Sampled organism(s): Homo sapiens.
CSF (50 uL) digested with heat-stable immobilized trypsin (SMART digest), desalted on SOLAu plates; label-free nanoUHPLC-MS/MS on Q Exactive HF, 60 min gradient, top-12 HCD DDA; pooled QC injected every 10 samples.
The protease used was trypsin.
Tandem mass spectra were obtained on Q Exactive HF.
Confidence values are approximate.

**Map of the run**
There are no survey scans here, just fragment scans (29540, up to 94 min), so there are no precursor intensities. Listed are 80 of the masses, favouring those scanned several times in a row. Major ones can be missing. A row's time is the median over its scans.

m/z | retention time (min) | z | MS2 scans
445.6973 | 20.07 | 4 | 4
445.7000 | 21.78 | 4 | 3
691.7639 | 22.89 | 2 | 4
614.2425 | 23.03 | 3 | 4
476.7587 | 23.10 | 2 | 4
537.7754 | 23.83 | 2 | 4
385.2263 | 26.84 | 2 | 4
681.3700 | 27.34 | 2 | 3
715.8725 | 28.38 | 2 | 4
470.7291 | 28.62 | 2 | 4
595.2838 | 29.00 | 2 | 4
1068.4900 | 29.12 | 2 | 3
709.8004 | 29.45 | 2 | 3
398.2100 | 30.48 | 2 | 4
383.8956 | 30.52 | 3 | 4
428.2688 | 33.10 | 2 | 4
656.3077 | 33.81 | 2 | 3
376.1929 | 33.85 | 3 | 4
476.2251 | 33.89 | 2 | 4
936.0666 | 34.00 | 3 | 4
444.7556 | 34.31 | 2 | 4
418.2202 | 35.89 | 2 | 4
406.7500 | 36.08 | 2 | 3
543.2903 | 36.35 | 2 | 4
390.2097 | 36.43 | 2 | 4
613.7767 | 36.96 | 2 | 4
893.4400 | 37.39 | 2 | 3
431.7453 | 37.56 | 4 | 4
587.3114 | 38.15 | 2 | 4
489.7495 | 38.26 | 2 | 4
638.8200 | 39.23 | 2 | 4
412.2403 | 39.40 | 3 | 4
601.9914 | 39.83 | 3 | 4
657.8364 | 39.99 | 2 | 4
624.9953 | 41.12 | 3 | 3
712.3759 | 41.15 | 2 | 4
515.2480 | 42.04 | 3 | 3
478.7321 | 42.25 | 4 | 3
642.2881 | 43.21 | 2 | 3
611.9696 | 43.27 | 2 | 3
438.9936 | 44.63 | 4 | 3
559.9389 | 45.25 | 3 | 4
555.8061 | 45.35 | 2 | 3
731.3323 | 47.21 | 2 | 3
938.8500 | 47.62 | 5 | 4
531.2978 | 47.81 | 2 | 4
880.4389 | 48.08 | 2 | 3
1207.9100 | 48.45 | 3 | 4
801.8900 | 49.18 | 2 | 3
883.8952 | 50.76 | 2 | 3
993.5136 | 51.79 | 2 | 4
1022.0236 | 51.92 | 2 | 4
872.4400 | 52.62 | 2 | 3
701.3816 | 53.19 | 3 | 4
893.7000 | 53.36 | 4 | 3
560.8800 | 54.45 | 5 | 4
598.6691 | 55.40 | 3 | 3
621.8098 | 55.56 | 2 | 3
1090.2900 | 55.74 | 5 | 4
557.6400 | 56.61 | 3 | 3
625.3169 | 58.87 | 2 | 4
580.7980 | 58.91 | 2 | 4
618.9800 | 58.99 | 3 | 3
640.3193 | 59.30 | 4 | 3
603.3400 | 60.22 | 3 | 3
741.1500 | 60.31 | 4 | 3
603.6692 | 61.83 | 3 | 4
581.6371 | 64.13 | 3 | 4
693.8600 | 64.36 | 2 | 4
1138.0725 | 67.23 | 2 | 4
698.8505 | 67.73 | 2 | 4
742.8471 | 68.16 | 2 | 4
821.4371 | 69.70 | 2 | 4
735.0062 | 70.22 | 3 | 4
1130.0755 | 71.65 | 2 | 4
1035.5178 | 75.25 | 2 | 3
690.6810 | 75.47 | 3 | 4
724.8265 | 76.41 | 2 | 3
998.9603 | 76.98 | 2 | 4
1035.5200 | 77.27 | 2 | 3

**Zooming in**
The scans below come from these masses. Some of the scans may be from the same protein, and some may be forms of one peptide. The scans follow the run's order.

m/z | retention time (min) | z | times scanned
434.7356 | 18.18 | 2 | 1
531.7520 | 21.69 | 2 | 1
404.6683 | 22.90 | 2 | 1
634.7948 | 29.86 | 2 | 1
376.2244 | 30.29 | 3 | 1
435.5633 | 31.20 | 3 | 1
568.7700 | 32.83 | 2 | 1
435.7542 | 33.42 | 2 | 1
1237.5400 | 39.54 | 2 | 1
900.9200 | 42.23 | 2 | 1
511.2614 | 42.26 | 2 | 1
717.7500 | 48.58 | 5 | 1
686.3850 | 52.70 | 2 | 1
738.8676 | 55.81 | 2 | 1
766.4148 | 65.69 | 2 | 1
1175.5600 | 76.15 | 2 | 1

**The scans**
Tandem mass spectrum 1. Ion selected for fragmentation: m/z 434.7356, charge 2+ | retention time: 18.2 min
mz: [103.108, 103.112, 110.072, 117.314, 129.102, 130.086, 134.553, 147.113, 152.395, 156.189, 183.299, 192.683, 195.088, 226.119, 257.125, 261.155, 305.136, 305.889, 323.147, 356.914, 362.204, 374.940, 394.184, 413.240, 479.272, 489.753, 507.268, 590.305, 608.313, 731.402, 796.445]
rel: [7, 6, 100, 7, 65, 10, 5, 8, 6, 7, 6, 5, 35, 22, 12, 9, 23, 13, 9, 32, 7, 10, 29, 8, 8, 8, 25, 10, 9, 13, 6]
Call: HGQALTNK
Match confidence: 99%
Alternative assignments: none
From: Ceruloplasmin (CP, P00450)
Annotated peaks:
imm H 110.072
y1-H2O 129.102
y1-NH3 130.086
y1 147.113
b2 195.088
int(GQA) 257.125
y2 261.155
b3-H2O 305.136
b3 323.147
y3 362.204
b4 394.184
a5 479.272
b5 507.268
b6-H2O 590.305
b6 608.313
y7 731.402

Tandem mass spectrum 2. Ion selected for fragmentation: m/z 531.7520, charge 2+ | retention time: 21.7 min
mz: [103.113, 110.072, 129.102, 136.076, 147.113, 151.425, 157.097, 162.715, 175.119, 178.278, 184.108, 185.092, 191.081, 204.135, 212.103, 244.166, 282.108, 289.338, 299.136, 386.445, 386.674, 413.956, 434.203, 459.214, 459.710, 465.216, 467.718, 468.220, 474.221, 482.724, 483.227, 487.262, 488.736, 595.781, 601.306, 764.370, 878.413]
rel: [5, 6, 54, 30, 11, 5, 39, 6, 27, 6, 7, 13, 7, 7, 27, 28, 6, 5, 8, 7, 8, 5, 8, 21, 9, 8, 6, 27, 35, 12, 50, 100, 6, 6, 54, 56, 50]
Call: SPNYNPQSR
Match confidence: 99%
Alternative assignments: none
From: Ceruloplasmin (CP, P00450)
Annotated peaks:
imm Y 136.076
a2 157.097
y1 175.119
int(PN-CO) 184.108
b2 185.092
int(PN) 212.103
b3-NH3 282.108
b3 299.136
y4 487.262
y5 601.306
y6 764.370
y7 878.413

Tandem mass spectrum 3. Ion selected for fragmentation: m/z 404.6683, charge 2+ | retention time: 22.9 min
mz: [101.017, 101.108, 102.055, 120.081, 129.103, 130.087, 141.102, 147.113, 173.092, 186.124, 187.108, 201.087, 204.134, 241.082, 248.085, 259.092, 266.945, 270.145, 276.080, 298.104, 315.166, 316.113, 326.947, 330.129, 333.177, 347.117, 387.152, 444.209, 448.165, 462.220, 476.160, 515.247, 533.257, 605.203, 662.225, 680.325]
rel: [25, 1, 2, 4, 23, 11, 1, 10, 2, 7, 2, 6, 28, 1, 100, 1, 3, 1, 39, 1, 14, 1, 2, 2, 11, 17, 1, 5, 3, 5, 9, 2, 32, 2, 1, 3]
Call: GSSDEEGK
Match confidence: 98%
Alternative assignments: none
From: Hepatoma-derived growth factor (HDGF, P51858)
Annotated peaks:
imm K 101.108
imm E 102.055
y1-H2O 129.103
y1-NH3 130.087
y1 147.113
y2-H2O 186.124
y2-NH3 187.108
y2 204.134
int(EEG-H2O) 298.104
y3-H2O 315.166
int(EEG) 316.113
y3 333.177
b4 347.117
y4-H2O 444.209
a5 448.165
y4 462.220
b5 476.160
b6 605.203
b7 662.225

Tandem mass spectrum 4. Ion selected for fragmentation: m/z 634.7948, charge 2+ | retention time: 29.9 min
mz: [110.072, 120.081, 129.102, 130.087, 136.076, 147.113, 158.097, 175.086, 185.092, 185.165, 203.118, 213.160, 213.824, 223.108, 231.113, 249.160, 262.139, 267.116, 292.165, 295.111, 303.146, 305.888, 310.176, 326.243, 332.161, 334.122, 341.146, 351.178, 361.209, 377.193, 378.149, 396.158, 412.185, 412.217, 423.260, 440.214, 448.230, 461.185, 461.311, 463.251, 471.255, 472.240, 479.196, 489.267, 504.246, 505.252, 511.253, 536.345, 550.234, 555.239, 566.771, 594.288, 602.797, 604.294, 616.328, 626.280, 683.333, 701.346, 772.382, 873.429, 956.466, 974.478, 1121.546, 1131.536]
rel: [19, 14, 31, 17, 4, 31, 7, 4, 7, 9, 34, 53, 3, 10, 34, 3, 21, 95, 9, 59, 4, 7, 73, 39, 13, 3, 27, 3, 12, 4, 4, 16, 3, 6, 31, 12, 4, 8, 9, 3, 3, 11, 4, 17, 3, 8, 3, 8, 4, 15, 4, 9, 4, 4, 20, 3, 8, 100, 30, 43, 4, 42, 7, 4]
Call: M(ox)FTTAPDQVDK
Match confidence: 99%
Alternative assignments: none
From: Ceruloplasmin (CP, P00450)
Annotated peaks:
imm F 120.081
y1-H2O 129.102
y1-NH3 130.087
y1 147.113
b2-CH4SO 231.113
y2 262.139
a2 267.116
b2 295.111
b3-CH4SO 332.161
int(PDQ) 341.146
y6++ 351.178
y3 361.209
b3-H2O 378.149
b3 396.158
int(APDQ) 412.185
int(PDQV) 440.214
y4-H2O 471.255
y4-NH3 472.240
b4-H2O 479.196
y4 489.267
b5-CH4SO 504.246
b5-H2O 550.234
int(PDQVD) 555.239
precursor-CH4SO++ 602.797
y5 604.294
precursor-NH3++ 626.280
y6-H2O 683.333
y6 701.346
y7 772.382
y8 873.429
y9-H2O 956.466
y9 974.478
y10 1121.546

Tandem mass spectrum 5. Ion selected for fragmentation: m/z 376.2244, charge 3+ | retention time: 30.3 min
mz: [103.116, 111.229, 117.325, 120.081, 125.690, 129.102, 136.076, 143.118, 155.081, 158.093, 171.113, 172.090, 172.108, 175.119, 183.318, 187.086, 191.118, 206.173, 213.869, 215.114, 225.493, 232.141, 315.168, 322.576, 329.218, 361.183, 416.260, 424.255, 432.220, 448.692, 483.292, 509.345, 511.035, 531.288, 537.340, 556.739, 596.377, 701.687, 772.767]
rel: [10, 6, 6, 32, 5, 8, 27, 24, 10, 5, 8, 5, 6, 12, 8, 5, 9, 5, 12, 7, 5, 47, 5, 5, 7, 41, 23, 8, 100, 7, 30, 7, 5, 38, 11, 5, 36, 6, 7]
Call: SKLPGIVAEGR
Match confidence: 99%
Alternative assignments: none
From: Antithrombin-III (SERPINC1, P01008)
Annotated peaks:
int(GI-CO) 143.118
int(PG) 155.081
y1-NH3 158.093
int(GI) 171.113
y3-H2O++ 172.090
y1 175.119
y2-NH3 215.114
y2 232.141
b3 329.218
y3 361.183
y4 432.220
b5 483.292
y5 531.288
b6 596.377

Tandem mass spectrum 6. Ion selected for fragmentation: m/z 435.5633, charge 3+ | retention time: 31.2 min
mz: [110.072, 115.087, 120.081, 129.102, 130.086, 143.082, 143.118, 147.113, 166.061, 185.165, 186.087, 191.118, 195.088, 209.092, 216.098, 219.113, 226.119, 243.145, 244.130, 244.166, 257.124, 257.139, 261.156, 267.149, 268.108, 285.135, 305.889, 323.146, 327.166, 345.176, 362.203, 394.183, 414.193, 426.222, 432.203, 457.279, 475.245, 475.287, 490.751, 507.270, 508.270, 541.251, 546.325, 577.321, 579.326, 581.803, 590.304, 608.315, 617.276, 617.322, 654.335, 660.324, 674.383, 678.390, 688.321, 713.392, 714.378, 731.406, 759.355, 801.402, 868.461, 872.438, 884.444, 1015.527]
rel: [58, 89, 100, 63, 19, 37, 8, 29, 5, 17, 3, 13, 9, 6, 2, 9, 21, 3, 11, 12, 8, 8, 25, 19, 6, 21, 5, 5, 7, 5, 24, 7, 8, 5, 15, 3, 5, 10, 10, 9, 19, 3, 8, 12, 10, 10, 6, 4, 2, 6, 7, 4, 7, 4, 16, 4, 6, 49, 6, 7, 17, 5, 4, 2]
Against scan 1, the neutral mass is about 436.21 Da heavier. Recurring here: that scan's y1, y2, y3 and y7. Moved by the same mass: that scan's b3 to 759.355 (b7 here).
Call: AAFFHGQALTNK
Match confidence: 99%
Alternative assignments: none
From: Ceruloplasmin (CP, P00450)
Annotated peaks:
imm H 110.072
a2 115.087
imm F 120.081
y1-H2O 129.102
y1-NH3 130.086
b2 143.082
y1 147.113
int(GQ) 186.087
int(AF-CO) 191.118
int(HG) 195.088
int(TN) 216.098
int(AF) 219.113
y2-H2O 243.145
y2-NH3 244.130
int(GQA) 257.124
int(FH-CO) 257.139
y2 261.156
int(FH) 285.135
int(HGQ) 323.146
y3-NH3 345.176
y3 362.203
int(HGQA) 394.183
y8-NH3++ 426.222
int(FFH) 432.203
y4-H2O 457.279
y4 475.287
y9++ 508.270
y5 546.325
y10++ 581.803
y11-H2O++ 608.315
y11++ 617.322
y6 674.383
y7-H2O 713.392
y7-NH3 714.378
y7 731.406
b7 759.355
y8 868.461
y9 1015.527

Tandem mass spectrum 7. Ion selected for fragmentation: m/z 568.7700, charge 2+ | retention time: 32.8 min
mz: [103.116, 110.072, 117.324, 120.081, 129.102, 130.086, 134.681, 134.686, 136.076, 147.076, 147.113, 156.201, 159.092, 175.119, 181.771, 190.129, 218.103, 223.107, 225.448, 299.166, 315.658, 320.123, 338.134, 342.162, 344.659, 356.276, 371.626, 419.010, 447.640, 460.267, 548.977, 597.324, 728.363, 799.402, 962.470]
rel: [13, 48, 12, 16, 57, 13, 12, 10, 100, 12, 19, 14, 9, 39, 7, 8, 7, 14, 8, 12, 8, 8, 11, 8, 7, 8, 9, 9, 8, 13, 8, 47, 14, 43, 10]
Call: SSYAMHWVR
Match confidence: 99%
Alternative assignments: none
From: Immunoglobulin heavy variable 3-64D (IGHV3-64D, A0A0J9YX35) (or a close relative)
Annotated peaks:
imm H 110.072
imm Y 136.076
a2 147.076
imm W 159.092
y1 175.119
y4++ 299.166
b3-H2O 320.123
b3 338.134
y3 460.267
y4 597.324
y5 728.363
y6 799.402
y7 962.470

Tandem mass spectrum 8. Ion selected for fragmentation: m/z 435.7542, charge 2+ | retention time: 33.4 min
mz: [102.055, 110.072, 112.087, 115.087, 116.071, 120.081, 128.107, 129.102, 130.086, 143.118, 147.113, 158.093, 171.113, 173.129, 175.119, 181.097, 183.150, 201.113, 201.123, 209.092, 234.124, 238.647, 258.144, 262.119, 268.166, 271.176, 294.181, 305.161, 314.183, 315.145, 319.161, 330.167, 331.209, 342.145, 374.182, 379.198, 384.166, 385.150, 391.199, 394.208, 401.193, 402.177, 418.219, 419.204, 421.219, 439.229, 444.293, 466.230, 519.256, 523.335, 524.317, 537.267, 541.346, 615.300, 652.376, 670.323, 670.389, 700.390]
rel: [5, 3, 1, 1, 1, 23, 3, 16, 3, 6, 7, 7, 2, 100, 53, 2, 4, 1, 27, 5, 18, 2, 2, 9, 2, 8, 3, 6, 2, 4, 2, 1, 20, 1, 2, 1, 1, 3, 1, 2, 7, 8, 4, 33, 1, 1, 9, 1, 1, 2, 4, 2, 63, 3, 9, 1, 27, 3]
Call: SIEPIGVR
Match confidence: 99%
Alternative assignments: none
From: Ceruloplasmin (CP, P00450)
Annotated peaks:
imm E 102.055
imm R-NH3 112.087
int(IG-CO) 143.118
y1-NH3 158.093
int(IG) 171.113
a2 173.129
y1 175.119
b2 201.123
int(PIG) 268.166
y5++ 271.176
y3-NH3 314.183
b3 330.167
y3 331.209
y4 444.293
y5-NH3 524.317
y5 541.346
y6-H2O 652.376
y6 670.389

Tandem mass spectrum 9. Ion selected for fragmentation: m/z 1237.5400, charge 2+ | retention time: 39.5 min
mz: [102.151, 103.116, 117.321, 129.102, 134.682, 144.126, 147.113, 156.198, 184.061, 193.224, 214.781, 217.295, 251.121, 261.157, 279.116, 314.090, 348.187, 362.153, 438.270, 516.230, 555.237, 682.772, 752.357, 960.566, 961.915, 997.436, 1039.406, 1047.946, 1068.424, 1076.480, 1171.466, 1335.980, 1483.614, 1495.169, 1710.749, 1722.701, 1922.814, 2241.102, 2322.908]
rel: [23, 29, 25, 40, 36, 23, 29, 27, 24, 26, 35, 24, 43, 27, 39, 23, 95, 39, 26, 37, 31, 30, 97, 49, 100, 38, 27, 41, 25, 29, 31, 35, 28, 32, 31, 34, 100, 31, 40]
Call: MFTTAPDQVDKEDEDFQESNK
Match confidence: 99%
Alternative assignments: none
From: Ceruloplasmin (CP, P00450)
Annotated peaks:
y1-H2O 129.102
y1 147.113
a2 251.121
y2 261.157
b2 279.116
y3 348.187
b3-H2O 362.153
int(PDQVD) 555.237
y6 752.357
y16++ 961.915
y17++ 997.436
y18++ 1047.946
y12 1483.614
y14 1710.749
b15 1722.701
y16 1922.814

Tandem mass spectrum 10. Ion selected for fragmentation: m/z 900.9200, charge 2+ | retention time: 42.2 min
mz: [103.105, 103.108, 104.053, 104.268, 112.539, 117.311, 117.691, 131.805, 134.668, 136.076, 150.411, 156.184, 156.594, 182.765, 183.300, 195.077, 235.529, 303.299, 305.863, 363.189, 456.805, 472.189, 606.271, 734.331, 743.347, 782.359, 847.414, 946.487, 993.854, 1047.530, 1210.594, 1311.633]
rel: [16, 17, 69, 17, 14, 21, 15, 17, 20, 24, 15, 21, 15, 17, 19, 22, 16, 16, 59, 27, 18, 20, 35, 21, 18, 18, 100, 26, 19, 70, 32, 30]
Call: AGMETTYTVLQNEDTK
Match confidence: 99%
Alternative assignments: none
From: Ceruloplasmin (CP, P00450)
Annotated peaks:
imm M 104.053
imm Y 136.076
y3 363.189
b5-H2O 472.189
y5 606.271
y6 734.331
y7 847.414
y8 946.487
y9 1047.530
y10 1210.594
y11 1311.633

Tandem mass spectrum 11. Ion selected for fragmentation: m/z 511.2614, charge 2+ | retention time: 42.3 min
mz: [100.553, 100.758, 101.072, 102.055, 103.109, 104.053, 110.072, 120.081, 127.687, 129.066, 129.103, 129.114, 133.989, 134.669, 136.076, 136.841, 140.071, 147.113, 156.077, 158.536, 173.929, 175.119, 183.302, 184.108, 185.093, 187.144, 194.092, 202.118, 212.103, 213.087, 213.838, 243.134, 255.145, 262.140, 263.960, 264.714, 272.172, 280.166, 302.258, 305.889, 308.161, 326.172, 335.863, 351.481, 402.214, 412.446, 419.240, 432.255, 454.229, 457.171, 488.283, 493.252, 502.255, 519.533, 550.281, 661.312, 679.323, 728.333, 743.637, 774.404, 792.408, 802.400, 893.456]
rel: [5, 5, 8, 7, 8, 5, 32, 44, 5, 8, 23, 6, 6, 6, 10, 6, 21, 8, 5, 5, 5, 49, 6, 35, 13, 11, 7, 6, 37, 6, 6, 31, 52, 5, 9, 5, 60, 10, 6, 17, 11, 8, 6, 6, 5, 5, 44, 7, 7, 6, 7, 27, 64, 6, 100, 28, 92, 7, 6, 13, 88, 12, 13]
Call: QTLEMFPR
Match confidence: 99%
Alternative assignments: none
From: Ceruloplasmin (CP, P00450)
Annotated peaks:
a1 101.072
imm E 102.055
imm M 104.053
imm F 120.081
imm R 129.114
y1 175.119
a2 202.118
b2-H2O 212.103
b2-NH3 213.087
int(LE) 243.134
y2-NH3 255.145
y2 272.172
b3-NH3 326.172
y3-NH3 402.214
y3 419.240
b4-H2O 454.229
precursor-H2O++ 502.255
y4 550.281
y5-H2O 661.312
y5 679.323
y6-H2O 774.404
y6 792.408
y7 893.456

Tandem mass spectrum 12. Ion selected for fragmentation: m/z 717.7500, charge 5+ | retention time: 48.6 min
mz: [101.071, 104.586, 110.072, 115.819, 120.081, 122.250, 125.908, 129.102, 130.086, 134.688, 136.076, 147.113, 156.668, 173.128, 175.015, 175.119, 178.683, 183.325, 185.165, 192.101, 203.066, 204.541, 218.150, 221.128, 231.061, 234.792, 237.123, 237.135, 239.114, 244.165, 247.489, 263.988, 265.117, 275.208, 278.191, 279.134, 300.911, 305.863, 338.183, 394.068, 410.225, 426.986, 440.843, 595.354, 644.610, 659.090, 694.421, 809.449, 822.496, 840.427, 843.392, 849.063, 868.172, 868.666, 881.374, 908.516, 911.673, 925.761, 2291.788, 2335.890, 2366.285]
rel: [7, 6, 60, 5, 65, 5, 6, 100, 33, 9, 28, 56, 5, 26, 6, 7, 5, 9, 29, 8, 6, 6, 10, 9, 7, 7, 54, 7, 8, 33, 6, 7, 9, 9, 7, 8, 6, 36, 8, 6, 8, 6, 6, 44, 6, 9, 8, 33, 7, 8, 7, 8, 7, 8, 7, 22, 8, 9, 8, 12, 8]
Call: no peptide assigned

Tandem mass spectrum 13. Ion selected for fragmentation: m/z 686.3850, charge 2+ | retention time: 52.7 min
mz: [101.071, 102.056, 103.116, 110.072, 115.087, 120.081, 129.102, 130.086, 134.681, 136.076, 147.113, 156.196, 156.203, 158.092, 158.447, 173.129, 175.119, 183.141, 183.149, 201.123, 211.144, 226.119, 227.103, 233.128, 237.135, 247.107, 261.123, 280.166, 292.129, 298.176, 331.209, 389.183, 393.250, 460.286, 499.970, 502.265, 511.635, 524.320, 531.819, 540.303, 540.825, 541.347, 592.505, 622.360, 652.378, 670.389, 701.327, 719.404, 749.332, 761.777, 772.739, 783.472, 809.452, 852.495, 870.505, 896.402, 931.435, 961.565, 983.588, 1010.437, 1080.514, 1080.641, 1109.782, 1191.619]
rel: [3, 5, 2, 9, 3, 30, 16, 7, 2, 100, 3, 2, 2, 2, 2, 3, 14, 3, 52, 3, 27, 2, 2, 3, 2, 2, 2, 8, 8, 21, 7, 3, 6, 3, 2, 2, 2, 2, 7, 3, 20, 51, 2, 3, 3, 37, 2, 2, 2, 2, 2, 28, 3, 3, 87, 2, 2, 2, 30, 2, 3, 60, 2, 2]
Relative to scan 8, this peptide measures about 501.26 Da heavier. Recurring here: that scan's y1, y3, y5 and y6.
Call: GAYPLSIEPIGVR
Match confidence: 99%
Alternative assignments: none
From: Ceruloplasmin (CP, P00450)
Annotated peaks:
a2 101.071
imm E 102.056
imm Y 136.076
y1-NH3 158.092
int(LS-CO) 173.129
y1 175.119
int(PL-CO) 183.149
int(LS) 201.123
int(PL) 211.144
int(EP) 227.103
int(YP-CO) 233.128
int(YP) 261.123
int(PLS-H2O) 280.166
b3 292.129
int(PLS) 298.176
y3 331.209
b4 389.183
b5 502.265
y5-NH3 524.320
y10-H2O++ 531.819
int(PLSIE) 540.303
y10++ 540.825
y5 541.347
y11++ 622.360
y6-H2O 652.378
y6 670.389
y7 783.472
y8-H2O 852.495
y8 870.505
y9 983.588
y10 1080.641

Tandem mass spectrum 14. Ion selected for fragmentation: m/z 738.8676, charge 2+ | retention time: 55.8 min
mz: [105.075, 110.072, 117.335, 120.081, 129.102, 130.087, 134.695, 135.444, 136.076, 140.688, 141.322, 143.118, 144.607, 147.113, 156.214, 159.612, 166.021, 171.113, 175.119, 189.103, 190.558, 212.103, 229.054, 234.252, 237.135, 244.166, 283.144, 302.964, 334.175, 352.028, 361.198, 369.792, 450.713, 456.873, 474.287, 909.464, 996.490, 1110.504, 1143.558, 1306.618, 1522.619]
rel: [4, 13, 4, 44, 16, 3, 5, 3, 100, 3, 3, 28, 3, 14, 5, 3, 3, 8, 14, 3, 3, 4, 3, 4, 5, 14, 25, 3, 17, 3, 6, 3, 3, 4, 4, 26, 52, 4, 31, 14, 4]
Call: GIYFSGNTYLWR
Match confidence: 99%
Alternative assignments: none
From: Ceruloplasmin (CP, P00450)
Annotated peaks:
imm F 120.081
imm Y 136.076
a2 143.118
b2 171.113
y1 175.119
b3 334.175
y2 361.198
y3 474.287
y7 909.464
y8 996.490
y9 1143.558
y10 1306.618

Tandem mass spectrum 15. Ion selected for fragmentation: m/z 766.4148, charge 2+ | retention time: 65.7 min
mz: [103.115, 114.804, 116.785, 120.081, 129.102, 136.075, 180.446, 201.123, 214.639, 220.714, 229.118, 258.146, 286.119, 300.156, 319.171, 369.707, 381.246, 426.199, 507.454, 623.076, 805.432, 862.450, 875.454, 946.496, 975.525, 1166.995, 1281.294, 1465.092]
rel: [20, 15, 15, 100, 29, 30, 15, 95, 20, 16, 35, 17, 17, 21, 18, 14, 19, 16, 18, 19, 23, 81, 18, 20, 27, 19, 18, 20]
Call: DIASGLIGPLIIC[+119.0041]K
Match confidence: 35%
Alternative assignments: none
From: Ceruloplasmin (CP, P00450), if the peptide is right
Annotated peaks:
y1-H2O 129.102
a2 201.123
b2 229.118
int(SGL) 258.146
b3 300.156
int(LIGP) 381.246
b5-H2O 426.199
y6 805.432
y7 862.450
y8 975.525

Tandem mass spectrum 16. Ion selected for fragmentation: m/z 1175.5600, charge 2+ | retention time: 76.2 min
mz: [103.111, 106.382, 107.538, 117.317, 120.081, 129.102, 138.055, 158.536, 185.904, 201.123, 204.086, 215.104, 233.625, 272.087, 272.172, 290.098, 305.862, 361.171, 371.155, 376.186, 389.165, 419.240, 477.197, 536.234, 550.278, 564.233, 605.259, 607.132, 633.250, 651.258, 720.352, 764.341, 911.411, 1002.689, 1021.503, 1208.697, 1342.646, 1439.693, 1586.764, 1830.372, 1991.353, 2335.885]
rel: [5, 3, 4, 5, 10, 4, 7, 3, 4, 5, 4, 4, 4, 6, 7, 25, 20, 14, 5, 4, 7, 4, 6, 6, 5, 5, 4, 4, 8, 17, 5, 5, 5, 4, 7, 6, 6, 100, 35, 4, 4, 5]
Relative to scan 11, this peptide measures about 1328.60 Da heavier. The peaks in common include scan 11's y2, y3 and y4.
Call: SSDVFDIFPGTYQTLEMFPR
Match confidence: 99%
Alternative assignments: none
From: Ceruloplasmin (CP, P00450)
Annotated peaks:
imm F 120.081
int(DV) 215.104
b3-H2O 272.087
y2 272.172
b3 290.098
a4 361.171
b4-H2O 371.155
int(FDI) 376.186
b4 389.165
y3 419.240
int(DVFD) 477.197
b5 536.234
y4 550.278
b6-H2O 633.250
b6 651.258
y12++ 720.352
b7 764.341
b8 911.411
y8 1021.503
y11 1342.646
y12 1439.693
y13 1586.764

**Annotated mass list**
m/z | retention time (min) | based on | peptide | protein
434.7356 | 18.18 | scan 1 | HGQALTNK | CP
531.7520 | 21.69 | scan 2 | SPNYNPQSR | CP
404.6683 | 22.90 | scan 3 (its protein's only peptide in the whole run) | GSSDEEGK | HDGF (rests on one peptide)
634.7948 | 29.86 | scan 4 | M(ox)FTTAPDQVDK | CP
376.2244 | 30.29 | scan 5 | SKLPGIVAEGR | SERPINC1
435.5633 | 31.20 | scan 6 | AAFFHGQALTNK | CP
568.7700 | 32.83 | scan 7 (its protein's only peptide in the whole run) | SSYAMHWVR | IGHV3-64D (or a close relative) (rests on one peptide)
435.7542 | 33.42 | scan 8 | SIEPIGVR | CP
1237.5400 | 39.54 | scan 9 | MFTTAPDQVDKEDEDFQESNK | CP
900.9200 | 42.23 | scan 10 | AGMETTYTVLQNEDTK | CP
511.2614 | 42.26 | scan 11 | QTLEMFPR | CP
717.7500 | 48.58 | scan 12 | unknown | -
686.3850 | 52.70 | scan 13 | GAYPLSIEPIGVR | CP
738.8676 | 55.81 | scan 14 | GIYFSGNTYLWR | CP
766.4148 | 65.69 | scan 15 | DIASGLIGPLIIC[+119.0041]K (only a guess) | CP, if the peptide is right
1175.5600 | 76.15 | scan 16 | SSDVFDIFPGTYQTLEMFPR | CP

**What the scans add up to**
- Scans 1, 2, 4, 6, 8, 9, 10, 11, 13, 14 and 16: 11 peptides of Ceruloplasmin (CP, P00450). These scans cover residues 296-307, 469-481, 492-500, 599-619, 657-668, 1012-1031 and 1048-1063 of its 1065 residues. Scan 15 may belong here too.